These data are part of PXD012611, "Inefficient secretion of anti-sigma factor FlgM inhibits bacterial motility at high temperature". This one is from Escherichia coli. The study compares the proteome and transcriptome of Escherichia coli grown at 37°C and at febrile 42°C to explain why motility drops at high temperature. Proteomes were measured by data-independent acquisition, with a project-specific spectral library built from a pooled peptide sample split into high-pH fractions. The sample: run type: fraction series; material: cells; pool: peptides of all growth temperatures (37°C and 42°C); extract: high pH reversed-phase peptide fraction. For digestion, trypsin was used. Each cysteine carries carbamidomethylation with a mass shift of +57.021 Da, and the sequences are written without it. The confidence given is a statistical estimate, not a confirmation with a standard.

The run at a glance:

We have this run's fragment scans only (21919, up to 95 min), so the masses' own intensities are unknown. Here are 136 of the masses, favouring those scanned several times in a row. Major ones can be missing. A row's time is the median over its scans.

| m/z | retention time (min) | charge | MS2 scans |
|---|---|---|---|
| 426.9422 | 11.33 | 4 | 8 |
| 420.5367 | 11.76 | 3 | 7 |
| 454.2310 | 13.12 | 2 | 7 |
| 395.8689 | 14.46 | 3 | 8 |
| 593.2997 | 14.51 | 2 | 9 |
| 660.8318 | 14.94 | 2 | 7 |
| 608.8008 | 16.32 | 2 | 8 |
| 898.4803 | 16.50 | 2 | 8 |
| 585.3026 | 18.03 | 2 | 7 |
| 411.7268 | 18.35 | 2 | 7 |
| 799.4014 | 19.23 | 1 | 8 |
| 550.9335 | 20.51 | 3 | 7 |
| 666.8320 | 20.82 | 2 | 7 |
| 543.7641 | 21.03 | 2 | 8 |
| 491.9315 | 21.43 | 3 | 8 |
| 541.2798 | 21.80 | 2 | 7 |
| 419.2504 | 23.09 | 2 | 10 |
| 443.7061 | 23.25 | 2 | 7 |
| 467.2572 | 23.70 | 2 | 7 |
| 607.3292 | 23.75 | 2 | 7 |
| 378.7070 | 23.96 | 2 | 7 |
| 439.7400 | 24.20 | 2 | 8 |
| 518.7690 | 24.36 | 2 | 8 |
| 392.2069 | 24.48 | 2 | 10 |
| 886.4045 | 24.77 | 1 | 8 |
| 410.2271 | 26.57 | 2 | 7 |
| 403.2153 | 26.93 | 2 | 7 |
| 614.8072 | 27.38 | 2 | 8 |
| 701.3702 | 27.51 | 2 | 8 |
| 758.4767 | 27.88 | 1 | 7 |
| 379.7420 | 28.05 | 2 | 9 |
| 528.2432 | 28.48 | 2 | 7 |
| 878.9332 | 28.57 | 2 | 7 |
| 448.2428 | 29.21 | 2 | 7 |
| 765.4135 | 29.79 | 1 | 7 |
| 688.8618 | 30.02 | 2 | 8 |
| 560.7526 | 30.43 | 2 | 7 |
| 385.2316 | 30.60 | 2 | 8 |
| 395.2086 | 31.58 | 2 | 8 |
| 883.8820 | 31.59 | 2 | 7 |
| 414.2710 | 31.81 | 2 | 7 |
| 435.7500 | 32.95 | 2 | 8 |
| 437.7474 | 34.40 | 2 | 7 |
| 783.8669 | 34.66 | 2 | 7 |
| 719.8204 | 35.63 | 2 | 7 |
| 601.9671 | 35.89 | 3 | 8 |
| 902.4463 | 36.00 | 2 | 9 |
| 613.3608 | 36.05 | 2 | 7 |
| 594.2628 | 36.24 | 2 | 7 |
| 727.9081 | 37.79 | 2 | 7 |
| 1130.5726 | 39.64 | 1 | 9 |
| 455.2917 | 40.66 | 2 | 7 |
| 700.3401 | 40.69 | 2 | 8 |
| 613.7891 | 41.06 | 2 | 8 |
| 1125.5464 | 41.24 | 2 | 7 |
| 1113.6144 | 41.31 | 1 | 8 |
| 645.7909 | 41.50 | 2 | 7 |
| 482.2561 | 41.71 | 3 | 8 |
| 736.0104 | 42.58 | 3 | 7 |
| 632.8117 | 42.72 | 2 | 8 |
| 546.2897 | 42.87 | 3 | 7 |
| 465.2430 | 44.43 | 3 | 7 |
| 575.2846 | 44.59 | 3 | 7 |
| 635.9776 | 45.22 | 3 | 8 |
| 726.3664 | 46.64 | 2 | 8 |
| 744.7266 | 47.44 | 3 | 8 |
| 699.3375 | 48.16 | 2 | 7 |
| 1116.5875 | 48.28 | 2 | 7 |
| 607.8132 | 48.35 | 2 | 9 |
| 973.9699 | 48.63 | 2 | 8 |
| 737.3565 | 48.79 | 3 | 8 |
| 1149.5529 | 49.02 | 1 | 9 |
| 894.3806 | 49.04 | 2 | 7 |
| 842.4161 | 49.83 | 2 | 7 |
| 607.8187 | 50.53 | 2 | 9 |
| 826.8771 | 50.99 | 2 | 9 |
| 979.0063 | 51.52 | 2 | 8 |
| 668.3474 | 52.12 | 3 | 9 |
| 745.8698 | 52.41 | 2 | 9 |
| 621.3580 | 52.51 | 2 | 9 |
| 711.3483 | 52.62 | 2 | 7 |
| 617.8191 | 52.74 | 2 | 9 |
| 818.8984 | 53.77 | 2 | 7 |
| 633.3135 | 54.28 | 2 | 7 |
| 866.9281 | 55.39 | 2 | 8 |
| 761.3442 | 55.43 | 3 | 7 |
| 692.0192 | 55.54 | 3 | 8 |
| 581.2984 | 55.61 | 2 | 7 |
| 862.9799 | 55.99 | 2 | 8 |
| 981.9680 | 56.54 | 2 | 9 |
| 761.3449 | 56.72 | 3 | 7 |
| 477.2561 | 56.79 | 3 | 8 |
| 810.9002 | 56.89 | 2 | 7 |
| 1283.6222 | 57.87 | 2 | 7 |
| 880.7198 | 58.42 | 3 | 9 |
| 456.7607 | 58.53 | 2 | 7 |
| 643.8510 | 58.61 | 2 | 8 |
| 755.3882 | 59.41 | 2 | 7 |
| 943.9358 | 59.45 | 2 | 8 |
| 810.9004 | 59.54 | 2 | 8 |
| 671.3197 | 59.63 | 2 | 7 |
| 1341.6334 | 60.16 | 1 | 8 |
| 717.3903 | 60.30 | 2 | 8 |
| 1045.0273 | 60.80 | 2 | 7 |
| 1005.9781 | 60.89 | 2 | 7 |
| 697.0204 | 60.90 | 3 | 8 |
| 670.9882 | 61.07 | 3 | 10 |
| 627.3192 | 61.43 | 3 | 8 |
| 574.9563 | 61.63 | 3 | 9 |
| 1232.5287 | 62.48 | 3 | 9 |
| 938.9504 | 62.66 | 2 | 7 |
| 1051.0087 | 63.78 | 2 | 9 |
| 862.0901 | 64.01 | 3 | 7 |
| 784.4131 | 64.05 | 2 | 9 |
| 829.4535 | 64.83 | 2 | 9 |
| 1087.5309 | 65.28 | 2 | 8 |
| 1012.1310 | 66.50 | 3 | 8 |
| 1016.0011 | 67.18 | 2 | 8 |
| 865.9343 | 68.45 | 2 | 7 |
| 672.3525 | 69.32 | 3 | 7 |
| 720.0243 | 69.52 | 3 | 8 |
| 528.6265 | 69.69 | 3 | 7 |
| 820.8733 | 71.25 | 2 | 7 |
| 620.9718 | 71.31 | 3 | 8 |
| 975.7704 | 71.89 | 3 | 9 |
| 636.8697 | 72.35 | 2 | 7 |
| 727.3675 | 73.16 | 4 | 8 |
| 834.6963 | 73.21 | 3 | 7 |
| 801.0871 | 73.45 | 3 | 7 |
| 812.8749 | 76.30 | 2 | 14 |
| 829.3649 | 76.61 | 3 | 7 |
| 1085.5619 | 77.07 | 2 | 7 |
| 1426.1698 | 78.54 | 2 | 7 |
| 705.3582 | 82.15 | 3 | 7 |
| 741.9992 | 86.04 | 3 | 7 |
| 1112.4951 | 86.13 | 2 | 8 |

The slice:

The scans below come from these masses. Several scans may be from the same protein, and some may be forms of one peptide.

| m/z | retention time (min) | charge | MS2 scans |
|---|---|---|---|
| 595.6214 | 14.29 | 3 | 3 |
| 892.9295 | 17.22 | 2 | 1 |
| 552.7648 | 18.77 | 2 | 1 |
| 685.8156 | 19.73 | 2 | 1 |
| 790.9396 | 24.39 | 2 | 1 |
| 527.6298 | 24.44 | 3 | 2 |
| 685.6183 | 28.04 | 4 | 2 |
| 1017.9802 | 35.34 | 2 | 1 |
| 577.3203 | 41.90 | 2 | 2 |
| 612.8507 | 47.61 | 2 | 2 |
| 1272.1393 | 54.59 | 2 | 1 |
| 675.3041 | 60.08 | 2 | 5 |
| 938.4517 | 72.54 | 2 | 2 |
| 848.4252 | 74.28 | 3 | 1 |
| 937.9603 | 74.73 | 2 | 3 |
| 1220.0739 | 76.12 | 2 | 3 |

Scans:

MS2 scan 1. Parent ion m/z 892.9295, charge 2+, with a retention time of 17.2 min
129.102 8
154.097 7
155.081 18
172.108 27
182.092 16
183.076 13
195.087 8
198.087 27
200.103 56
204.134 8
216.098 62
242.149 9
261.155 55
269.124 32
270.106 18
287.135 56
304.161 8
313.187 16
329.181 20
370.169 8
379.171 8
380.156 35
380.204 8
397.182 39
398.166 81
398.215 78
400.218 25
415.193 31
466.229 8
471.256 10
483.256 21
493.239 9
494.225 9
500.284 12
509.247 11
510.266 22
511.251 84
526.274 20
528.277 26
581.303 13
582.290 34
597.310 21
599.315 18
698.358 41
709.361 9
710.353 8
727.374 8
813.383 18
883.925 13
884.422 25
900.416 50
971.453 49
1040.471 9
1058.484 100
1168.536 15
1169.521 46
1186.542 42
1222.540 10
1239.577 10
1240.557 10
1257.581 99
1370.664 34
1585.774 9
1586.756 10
Peak assignments: [(129.102, "y1-H2O"), (172.108, "a2"), (182.092, "b2-H2O"), (183.076, "b2-NH3"), (195.087, "int(HG)"), (198.087, "int(SQ-H2O)"), (200.103, "b2"), (204.134, "y2"), (216.098, "int(SQ)"), (242.149, "int(QL)"), (261.155, "y3"), (269.124, "b3-H2O"), (270.106, "b3-NH3"), (287.135, "b3"), (313.187, "int(QLA)"), (329.181, "int(SQL)"), (380.204, "y4-H2O"), (397.182, "b4-H2O"), (398.166, "b4-NH3"), (398.215, "y4"), (400.218, "int(ASQL)"), (415.193, "b4"), (500.284, "a5"), (509.247, "y5-NH3"), (510.266, "b5-H2O"), (511.251, "b5-NH3"), (526.274, "y5"), (528.277, "b5"), (581.303, "b6-H2O"), (582.290, "b6-NH3"), (597.310, "y6"), (599.315, "b6"), (698.358, "y7"), (709.361, "b7-H2O"), (710.353, "b7-NH3"), (727.374, "b7"), (813.383, "y8"), (883.925, "prec-H2O(2+)"), (884.422, "prec-NH3(2+)"), (900.416, "y9"), (971.453, "y10"), (1040.471, "y11-H2O"), (1058.484, "y11"), (1168.536, "y12-H2O"), (1169.521, "y12-NH3"), (1186.542, "y12"), (1239.577, "y13-H2O"), (1240.557, "y13-NH3"), (1257.581, "y13"), (1370.664, "y14")]
Proposed peptide: QASQLAQSASDTAQHGGK
Match confidence: confident, 99%

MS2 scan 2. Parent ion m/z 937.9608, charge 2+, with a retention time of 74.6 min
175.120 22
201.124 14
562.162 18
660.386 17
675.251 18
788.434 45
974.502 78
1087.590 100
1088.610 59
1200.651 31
Peak assignments: [(175.120, "y1"), (562.162, "b5"), (675.251, "b6"), (788.434, "y7"), (974.502, "y8"), (1087.590, "y9"), (1200.651, "y10")]
Proposed peptide: DDESDLILWESNAIVR
Match confidence: fairly confident, 90%

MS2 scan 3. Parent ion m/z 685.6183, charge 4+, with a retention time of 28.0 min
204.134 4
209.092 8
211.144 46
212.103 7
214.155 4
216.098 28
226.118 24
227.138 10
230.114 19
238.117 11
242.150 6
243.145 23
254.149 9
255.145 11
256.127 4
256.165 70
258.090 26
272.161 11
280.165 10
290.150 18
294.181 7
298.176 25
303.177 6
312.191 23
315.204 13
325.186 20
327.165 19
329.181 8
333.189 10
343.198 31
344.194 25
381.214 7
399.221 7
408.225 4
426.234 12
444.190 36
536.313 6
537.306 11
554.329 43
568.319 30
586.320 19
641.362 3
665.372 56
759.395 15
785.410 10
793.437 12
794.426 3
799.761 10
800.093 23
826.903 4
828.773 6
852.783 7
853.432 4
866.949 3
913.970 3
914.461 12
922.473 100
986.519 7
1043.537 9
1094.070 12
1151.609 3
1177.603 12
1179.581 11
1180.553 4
Peak assignments: [(212.103, "int(AAS-H2O)"), (230.114, "int(AAS)"), (238.117, "int(ASP-H2O)"), (255.145, "y2-NH3"), (256.127, "int(ASP)"), (256.165, "b3"), (280.165, "int(SPL-H2O)"), (294.181, "int(PLT-H2O)"), (298.176, "int(SPL)"), (312.191, "int(PLT)"), (315.204, "a4"), (325.186, "b4-H2O"), (327.165, "int(PQT)"), (329.181, "int(LTN)"), (333.189, "y6(2+)"), (343.198, "b4"), (344.194, "int(TNK)"), (399.221, "int(SPLT)"), (426.234, "int(PLTN)"), (554.329, "int(PLTNK)"), (568.319, "y5"), (665.372, "y6"), (759.395, "y14(2+)"), (793.437, "y7"), (799.761, "y22(3+)"), (800.093, "y22(3+)+i"), (828.773, "y23(3+)"), (913.970, "y17-NH3(2+)"), (922.473, "y8"), (986.519, "y18(2+)"), (1043.537, "y19(2+)"), (1094.070, "y20(2+)"), (1177.603, "y11")]
Proposed peptide: LAASPLTNKPQTPSRPASEQPPAQPR
Match confidence: fairly confident, 90%

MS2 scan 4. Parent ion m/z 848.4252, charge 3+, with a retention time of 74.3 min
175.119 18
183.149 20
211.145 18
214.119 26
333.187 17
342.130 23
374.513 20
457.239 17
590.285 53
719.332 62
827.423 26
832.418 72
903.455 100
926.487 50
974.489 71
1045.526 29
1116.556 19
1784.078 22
Peak assignments: [(175.119, "y1"), (214.119, "int(AAA)"), (333.187, "y3"), (457.239, "b4"), (590.285, "y5"), (719.332, "y6"), (832.418, "y7"), (903.455, "y8"), (974.489, "y9"), (1045.526, "y10"), (1116.556, "y11")]
Proposed peptide: VTQQNASLVQESAAAAAALEEQASR
Match confidence: fairly confident, 90%

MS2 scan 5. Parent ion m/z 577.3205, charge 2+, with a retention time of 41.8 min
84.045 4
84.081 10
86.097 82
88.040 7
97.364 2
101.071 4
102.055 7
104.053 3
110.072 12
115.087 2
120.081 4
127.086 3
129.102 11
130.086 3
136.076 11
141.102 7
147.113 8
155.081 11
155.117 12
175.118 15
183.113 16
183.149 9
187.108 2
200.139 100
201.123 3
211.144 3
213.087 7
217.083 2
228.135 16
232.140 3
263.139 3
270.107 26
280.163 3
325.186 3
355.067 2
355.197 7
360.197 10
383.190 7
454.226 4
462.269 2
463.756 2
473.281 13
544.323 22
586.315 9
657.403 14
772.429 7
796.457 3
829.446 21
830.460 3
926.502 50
Peak assignments: [(84.045, "imm. Q-NH3"), (86.097, "imm. L/I"), (88.040, "imm. D"), (101.071, "imm. Q"), (127.086, "int(PG-CO)"), (155.081, "int(PG)"), (175.118, "y1"), (183.149, "int(LP-CO)"), (200.139, "a2"), (211.144, "int(LP)"), (228.135, "b2"), (232.140, "y2"), (270.107, "int(PGD)"), (325.186, "b3"), (360.197, "y3"), (383.190, "int(LPGD)"), (454.226, "int(PGDLA)"), (463.756, "y9(2+)"), (473.281, "y4"), (544.323, "y5"), (657.403, "y6"), (772.429, "y7"), (829.446, "y8"), (926.502, "y9")]
Proposed peptide: NLPGDLAIQGR
Match confidence: confident, 99%

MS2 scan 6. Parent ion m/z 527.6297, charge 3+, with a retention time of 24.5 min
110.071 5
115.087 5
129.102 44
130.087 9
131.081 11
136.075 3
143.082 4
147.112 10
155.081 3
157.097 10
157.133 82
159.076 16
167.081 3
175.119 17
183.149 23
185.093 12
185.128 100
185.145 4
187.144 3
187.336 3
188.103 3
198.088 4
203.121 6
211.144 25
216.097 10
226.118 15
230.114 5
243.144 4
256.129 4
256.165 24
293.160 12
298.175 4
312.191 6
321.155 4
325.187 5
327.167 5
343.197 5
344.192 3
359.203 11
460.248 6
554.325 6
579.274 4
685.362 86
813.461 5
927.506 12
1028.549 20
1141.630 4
Peak assignments: [(115.087, "int(AA-CO)"), (131.081, "int(AS-CO)"), (143.082, "int(AA)"), (157.097, "int(SP-CO)"), (157.133, "a2"), (159.076, "int(AS)"), (167.081, "int(SP-H2O)"), (175.119, "y1"), (183.149, "int(PL-CO)"), (185.093, "int(SP)"), (185.128, "b2"), (188.103, "int(TN-CO)"), (198.088, "int(TN-H2O)"), (211.144, "int(PL)"), (216.097, "int(TN)"), (226.118, "int(PQ)"), (230.114, "int(QT)"), (243.144, "int(NK)"), (256.129, "int(ASP)"), (256.165, "b3"), (298.175, "int(SPL)"), (312.191, "int(PLT)"), (325.187, "b4-H2O"), (327.167, "int(PQT)"), (343.197, "b4"), (344.192, "int(TNK)"), (359.203, "y3"), (460.248, "y4"), (554.325, "int(PLTNK)"), (685.362, "y6"), (813.461, "y7"), (927.506, "y8"), (1028.549, "y9"), (1141.630, "y10")]
Proposed peptide: LAASPLTNKPQTPSR
Match confidence: confident, 99%

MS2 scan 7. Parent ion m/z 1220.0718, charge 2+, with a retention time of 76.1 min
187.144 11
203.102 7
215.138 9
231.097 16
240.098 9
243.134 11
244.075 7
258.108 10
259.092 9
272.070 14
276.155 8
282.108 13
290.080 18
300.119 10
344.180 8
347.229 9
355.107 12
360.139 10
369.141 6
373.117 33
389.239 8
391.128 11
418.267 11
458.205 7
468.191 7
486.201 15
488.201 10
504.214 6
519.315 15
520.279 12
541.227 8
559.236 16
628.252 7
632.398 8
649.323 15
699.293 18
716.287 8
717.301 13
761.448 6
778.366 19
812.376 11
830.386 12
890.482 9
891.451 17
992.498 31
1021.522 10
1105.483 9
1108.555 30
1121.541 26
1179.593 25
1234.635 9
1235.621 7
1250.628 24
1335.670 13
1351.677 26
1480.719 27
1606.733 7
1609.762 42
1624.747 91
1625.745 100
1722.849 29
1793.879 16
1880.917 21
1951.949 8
Peak assignments: [(187.144, "int(LT-CO)"), (203.102, "a2"), (215.138, "int(LT)"), (231.097, "b2"), (243.134, "int(LE)"), (258.108, "int(Q[Deamidated]Q)"), (259.092, "int(EQ[Deamidated])"), (344.180, "int(Q[Deamidated]LT)"), (347.229, "y3"), (360.139, "b3"), (418.267, "y4"), (488.201, "b4"), (519.315, "y5"), (541.227, "b5-H2O"), (559.236, "b5"), (628.252, "b6-H2O"), (632.398, "y6"), (699.293, "b7-H2O"), (717.301, "b7"), (812.376, "b8-H2O"), (830.386, "b8"), (890.482, "y8"), (1021.522, "y9"), (1108.555, "y10"), (1179.593, "y11"), (1250.628, "y12"), (1351.677, "y13"), (1480.719, "y14"), (1609.762, "y15"), (1722.849, "y16"), (1793.879, "y17"), (1880.917, "y18"), (1951.949, "y19")]
Proposed peptide: TEQ[Deamidated]QASALEETAASMEQ[Deamidated]LTATVK
Match confidence: confident, 98%

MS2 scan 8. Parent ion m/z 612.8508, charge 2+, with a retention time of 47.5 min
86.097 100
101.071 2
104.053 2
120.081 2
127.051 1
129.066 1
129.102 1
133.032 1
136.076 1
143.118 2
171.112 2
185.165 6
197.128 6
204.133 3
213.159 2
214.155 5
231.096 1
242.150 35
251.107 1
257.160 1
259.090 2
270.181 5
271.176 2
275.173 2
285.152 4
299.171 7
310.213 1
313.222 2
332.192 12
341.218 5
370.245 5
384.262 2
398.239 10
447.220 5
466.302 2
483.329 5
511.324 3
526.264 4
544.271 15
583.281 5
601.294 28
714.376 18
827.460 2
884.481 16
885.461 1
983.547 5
Peak assignments: no ion series assigned
Proposed peptide: unknown

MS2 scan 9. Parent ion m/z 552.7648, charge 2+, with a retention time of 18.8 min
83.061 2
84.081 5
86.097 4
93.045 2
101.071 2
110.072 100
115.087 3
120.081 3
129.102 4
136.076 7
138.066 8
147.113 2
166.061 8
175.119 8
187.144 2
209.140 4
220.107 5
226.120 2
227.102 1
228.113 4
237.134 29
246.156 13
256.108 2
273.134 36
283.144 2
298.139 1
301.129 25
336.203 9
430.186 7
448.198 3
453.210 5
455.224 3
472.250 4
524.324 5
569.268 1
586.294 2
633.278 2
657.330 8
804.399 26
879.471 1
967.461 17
Peak assignments: [(110.072, "imm. H"), (120.081, "imm. F"), (136.076, "imm. Y"), (175.119, "y1"), (227.102, "int(PE)"), (228.113, "y4-NH3(2+)"), (246.156, "y2"), (273.134, "a2"), (298.139, "int(PEA)"), (301.129, "b2"), (430.186, "b7(2+)"), (448.198, "b3"), (455.224, "y4-NH3"), (472.250, "y4"), (569.268, "y5-NH3"), (586.294, "y5"), (633.278, "b5"), (657.330, "y6"), (804.399, "y7"), (967.461, "y8")]
Proposed peptide: HYFANPEAR
Match confidence: confident, 99%

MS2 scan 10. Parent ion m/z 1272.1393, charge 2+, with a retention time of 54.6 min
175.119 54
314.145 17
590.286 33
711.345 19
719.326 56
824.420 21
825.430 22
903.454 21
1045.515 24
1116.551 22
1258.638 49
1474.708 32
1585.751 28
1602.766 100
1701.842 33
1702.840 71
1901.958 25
The same neutral mass as scan 4, in a different charge state, but 20 min earlier. Recurring here: scan 4's y1, y5, y6, y8, y10 and y11.
Peak assignments: [(175.119, "y1"), (314.145, "int(QNA)"), (590.286, "y5"), (711.345, "b7-H2O"), (719.326, "y6"), (824.420, "b8-H2O"), (825.430, "b8-H2O+i"), (903.454, "y8"), (1045.515, "y10"), (1116.551, "y11"), (1258.638, "y13"), (1474.708, "y15"), (1585.751, "y16-NH3"), (1602.766, "y16"), (1701.842, "y17"), (1901.958, "y19")]
Proposed peptide: VTQQNASLVQESAAAAAALEEQASR
Match confidence: fairly confident, 90%

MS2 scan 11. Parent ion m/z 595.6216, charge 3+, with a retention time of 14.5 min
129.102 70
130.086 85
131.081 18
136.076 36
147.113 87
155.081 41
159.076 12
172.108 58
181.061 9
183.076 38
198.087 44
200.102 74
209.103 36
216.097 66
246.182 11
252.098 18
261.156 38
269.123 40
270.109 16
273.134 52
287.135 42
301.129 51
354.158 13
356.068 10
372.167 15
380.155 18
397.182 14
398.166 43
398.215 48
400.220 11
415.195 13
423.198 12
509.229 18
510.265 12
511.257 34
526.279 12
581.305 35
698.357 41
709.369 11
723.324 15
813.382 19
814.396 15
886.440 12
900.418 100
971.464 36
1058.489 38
Same neutral mass as scan 1, at another charge, but 3 min earlier. The peaks in common include scan 1's y3, y4, y5, y7, y8, y9, y10 and y11.
Peak assignments: [(129.102, "y1-H2O"), (130.086, "y1-NH3"), (131.081, "y3(2+)"), (147.113, "y1"), (159.076, "int(AS)"), (172.108, "a2"), (183.076, "b2-NH3"), (198.087, "int(SQ-H2O)"), (200.102, "b2"), (216.097, "int(SQ)"), (261.156, "y3"), (269.123, "b3-H2O"), (270.109, "b3-NH3"), (287.135, "b3"), (397.182, "b4-H2O"), (398.166, "b4-NH3"), (398.215, "y4"), (400.220, "int(ASQL)"), (415.195, "b4"), (510.265, "b5-H2O"), (511.257, "b5-NH3"), (526.279, "y5"), (581.305, "b6-H2O"), (698.357, "y7"), (709.369, "b7-H2O"), (813.382, "y8"), (814.396, "b8"), (900.418, "y9"), (971.464, "y10"), (1058.489, "y11")]
Proposed peptide: QASQLAQSASDTAQHGGK
Match confidence: confident, 99%

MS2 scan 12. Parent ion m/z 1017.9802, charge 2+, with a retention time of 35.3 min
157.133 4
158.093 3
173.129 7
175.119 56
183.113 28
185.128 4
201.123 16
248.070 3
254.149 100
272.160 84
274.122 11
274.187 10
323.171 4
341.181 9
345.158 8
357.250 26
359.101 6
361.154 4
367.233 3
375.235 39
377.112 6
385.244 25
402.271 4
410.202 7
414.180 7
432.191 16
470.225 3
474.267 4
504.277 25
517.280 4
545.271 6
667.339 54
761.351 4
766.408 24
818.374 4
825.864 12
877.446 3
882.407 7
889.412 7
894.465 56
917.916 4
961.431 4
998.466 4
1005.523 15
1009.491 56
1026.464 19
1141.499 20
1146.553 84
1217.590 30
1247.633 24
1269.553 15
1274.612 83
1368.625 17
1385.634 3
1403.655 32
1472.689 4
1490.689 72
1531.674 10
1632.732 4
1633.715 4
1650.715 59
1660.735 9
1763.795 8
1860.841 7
Peak assignments: [(157.133, "int(AL-CO)"), (158.093, "y1-NH3"), (173.129, "a2"), (175.119, "y1"), (183.113, "b2-H2O"), (185.128, "int(AL)"), (201.123, "b2"), (248.070, "int(CS)"), (254.149, "b3-H2O"), (272.160, "b3"), (274.122, "int(LC)"), (274.187, "y2"), (345.158, "int(ALC)"), (357.250, "a4"), (359.101, "int(CSE-H2O)"), (361.154, "int(LCS)"), (367.233, "b4-H2O"), (375.235, "y3"), (377.112, "int(CSE)"), (385.244, "b4"), (432.191, "int(SALC)"), (504.277, "y4"), (517.280, "a5"), (545.271, "b5"), (667.339, "y5"), (761.351, "b7"), (766.408, "y6"), (818.374, "b8"), (825.864, "y14(2+)"), (877.446, "y7-NH3"), (882.407, "y15(2+)"), (889.412, "b9"), (894.465, "y7"), (917.916, "y16(2+)"), (961.431, "y17(2+)"), (998.466, "a10"), (1009.491, "y8"), (1026.464, "b10"), (1141.499, "b11"), (1146.553, "y9"), (1217.590, "y10"), (1269.553, "b12"), (1274.612, "y11"), (1368.625, "b13"), (1385.634, "y12-H2O"), (1403.655, "y12"), (1472.689, "y13-H2O"), (1490.689, "y13"), (1531.674, "b14"), (1632.732, "a15"), (1650.715, "y14"), (1660.735, "b15"), (1763.795, "y15"), (1860.841, "b17")]
Proposed peptide: LSALCSEGAHDQVYETVR
Match confidence: confident, 99%

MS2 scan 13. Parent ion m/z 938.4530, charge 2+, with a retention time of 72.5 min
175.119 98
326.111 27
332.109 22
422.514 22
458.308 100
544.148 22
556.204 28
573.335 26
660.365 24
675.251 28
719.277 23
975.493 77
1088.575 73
Relative to scan 2, the neutral mass is about 0.98 Da heavier. The peaks in common include scan 2's b6 and y1. Moved by the same mass: scan 2's y8 to 975.493, y9 to 1088.575.
Peak assignments: [(175.119, "y1"), (332.109, "a3"), (458.308, "y4"), (544.148, "b5-H2O"), (573.335, "y5"), (660.365, "y6"), (675.251, "b6"), (975.493, "y8"), (1088.575, "y9")]
Proposed peptide: DDESDLILWESN[Deamidated]AIVR
Match confidence: fairly confident, 90%

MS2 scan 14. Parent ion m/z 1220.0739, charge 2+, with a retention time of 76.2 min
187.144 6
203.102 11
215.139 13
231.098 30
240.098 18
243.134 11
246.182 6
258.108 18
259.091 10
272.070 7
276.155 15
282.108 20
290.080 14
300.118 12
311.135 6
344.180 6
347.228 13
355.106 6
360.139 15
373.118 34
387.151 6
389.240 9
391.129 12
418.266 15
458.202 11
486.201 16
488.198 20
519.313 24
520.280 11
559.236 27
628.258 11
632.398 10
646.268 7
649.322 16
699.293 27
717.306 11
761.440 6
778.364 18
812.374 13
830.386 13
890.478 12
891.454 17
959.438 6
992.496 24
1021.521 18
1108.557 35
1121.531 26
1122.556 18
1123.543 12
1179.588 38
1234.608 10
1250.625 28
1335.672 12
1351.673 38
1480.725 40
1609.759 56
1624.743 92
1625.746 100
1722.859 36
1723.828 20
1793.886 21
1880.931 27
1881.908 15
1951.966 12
The same precursor as scan 7 and at about the same time. Shared peaks include that scan's y12, y13, y14, y15, y16, y17, y18 and y19.
Peak assignments: [(187.144, "int(LT-CO)"), (203.102, "a2"), (215.139, "int(LT)"), (231.098, "b2"), (243.134, "int(LE)"), (246.182, "y2"), (258.108, "int(Q[Deamidated]Q)"), (259.091, "int(EQ[Deamidated])"), (344.180, "int(Q[Deamidated]LT)"), (347.228, "y3"), (360.139, "b3"), (387.151, "int(EQ[Deamidated]Q)"), (418.266, "y4"), (488.198, "b4"), (519.313, "y5"), (559.236, "b5"), (628.258, "b6-H2O"), (632.398, "y6"), (646.268, "b6"), (699.293, "b7-H2O"), (717.306, "b7"), (761.440, "y7"), (812.374, "b8-H2O"), (830.386, "b8"), (890.478, "y8"), (959.438, "b9"), (1021.521, "y9"), (1108.557, "y10"), (1179.588, "y11"), (1250.625, "y12"), (1351.673, "y13"), (1480.725, "y14"), (1609.759, "y15"), (1722.859, "y16"), (1793.886, "y17"), (1880.931, "y18"), (1951.966, "y19")]
Proposed peptide: TEQ[Deamidated]QASALEETAASMEQ[Deamidated]LTATVK
Match confidence: confident, 98%

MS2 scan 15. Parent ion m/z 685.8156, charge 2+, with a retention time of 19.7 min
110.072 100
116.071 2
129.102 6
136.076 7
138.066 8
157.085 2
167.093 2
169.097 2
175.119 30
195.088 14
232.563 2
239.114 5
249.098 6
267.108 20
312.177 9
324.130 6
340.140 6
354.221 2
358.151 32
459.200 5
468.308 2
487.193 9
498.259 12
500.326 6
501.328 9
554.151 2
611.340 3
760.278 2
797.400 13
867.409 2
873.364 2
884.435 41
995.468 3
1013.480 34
Peak assignments: [(110.072, "imm. H"), (136.076, "imm. Y"), (167.093, "int(GH-CO)"), (175.119, "y1"), (195.088, "int(GH)"), (239.114, "int(HE-CO)"), (249.098, "int(HE-H2O)"), (267.108, "int(HE)"), (312.177, "y2"), (324.130, "int(GHE)"), (340.140, "b3-H2O"), (358.151, "b3"), (459.200, "a4"), (487.193, "b4"), (498.259, "y3"), (611.340, "y4"), (797.400, "y6"), (867.409, "y7-NH3"), (873.364, "b8"), (884.435, "y7"), (995.468, "y8-H2O"), (1013.480, "y8")]
Proposed peptide: YGHESGEIWHR
Match confidence: confident, 99%

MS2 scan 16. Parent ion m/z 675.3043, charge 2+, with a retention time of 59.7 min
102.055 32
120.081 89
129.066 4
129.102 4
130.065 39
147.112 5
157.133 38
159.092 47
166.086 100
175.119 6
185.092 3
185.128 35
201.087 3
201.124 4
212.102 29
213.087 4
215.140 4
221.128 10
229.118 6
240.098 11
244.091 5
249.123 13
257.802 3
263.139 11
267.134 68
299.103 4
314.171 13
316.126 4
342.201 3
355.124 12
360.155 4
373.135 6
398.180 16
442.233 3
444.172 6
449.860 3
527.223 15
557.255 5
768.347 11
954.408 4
Peak assignments: [(102.055, "imm. E"), (120.081, "imm. F"), (157.133, "a2"), (159.092, "imm. W"), (166.086, "y1"), (185.092, "int(DP-CO)"), (185.128, "b2"), (201.087, "int(AE)"), (212.102, "int(PN)"), (213.087, "int(DP)"), (244.091, "int(QD)"), (249.123, "y2-H2O"), (267.134, "y2"), (314.171, "b3"), (316.126, "int(WE)"), (355.124, "int(EQD-H2O)"), (373.135, "int(EQD)"), (398.180, "int(PNW)"), (442.233, "b4"), (444.172, "int(AEQD)"), (527.223, "int(PNWE)"), (557.255, "b5"), (768.347, "b7")]
Proposed peptide: IAEQDPNWETF
Match confidence: confident, 99%

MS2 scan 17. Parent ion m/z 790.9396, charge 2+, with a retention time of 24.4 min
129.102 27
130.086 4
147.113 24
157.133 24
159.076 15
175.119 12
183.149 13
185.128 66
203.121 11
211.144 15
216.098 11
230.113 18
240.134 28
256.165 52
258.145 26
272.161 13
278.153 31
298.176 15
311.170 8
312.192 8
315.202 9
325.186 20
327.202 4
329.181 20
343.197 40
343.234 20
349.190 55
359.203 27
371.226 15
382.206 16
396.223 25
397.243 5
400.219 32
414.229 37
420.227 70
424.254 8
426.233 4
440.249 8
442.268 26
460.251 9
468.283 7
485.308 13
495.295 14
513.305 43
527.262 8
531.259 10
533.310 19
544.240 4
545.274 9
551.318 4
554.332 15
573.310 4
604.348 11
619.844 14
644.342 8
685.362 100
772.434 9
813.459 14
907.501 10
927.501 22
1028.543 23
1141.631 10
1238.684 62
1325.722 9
The same neutral mass as scan 6, at another charge and at about the same time. Recurring here: scan 6's y1, y3, y4, y6, y7, y8, y9 and y10.
Peak assignments: [(157.133, "a2"), (175.119, "y1"), (185.128, "b2"), (230.113, "int(AAS)"), (256.165, "b3"), (298.176, "int(SPL)"), (311.170, "int(LTN-H2O)"), (312.192, "int(PLT)"), (315.202, "a4"), (325.186, "b4-H2O"), (329.181, "int(LTN)"), (343.197, "b4"), (359.203, "y3"), (426.233, "int(PLTN)"), (440.249, "b5"), (460.251, "y4"), (554.332, "int(PLTNK)"), (619.844, "y11(2+)"), (685.362, "y6"), (813.459, "y7"), (927.501, "y8"), (1028.543, "y9"), (1141.631, "y10"), (1238.684, "y11"), (1325.722, "y12")]
Proposed peptide: LAASPLTNKPQTPSR
Match confidence: confident, 99%

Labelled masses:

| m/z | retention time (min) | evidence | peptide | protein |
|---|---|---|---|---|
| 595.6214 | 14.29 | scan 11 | QASQLAQSASDTAQHGGK | tar |
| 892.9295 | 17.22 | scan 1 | QASQLAQSASDTAQHGGK | tar |
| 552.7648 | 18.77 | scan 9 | HYFANPEAR | fadR |
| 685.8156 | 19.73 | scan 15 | YGHESGEIWHR | fadR |
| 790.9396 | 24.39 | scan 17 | LAASPLTNKPQTPSR | tar |
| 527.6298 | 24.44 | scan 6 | LAASPLTNKPQTPSR | tar |
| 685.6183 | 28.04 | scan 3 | LAASPLTNKPQTPSRPASEQPPAQPR | tar |
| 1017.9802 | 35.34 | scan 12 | LSALCSEGAHDQVYETVR | fadR |
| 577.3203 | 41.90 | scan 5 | NLPGDLAIQGR | fadR |
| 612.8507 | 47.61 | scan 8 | not assigned | - |
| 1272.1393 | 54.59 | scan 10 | VTQQNASLVQESAAAAAALEEQASR | tar |
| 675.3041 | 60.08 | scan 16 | IAEQDPNWETF | tar |
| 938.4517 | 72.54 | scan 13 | DDESDLILWESN[Deamidated]AIVR | gstB |
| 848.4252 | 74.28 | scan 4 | VTQQNASLVQESAAAAAALEEQASR | tar |
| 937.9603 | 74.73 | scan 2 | DDESDLILWESNAIVR | gstB |
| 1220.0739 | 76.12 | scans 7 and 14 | TEQ[Deamidated]QASALEETAASMEQ[Deamidated]LTATVK | tar |

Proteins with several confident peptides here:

- Scans 1, 3, 4, 6, 7, 10, 11, 14, 16 and 17: 6 peptides of Methyl-accepting chemotaxis protein II (tar, P07017). These scans cover residues 293-315, 323-340, 481-505, 515-540 and 543-553 of its 553 residues.
- Scans 5, 9, 12 and 15: 4 peptides of Fatty acid metabolism regulator protein (fadR, P0A8V8). These scans cover residues 178-186, 196-213, 215-225 and 229-239 of its 239 residues.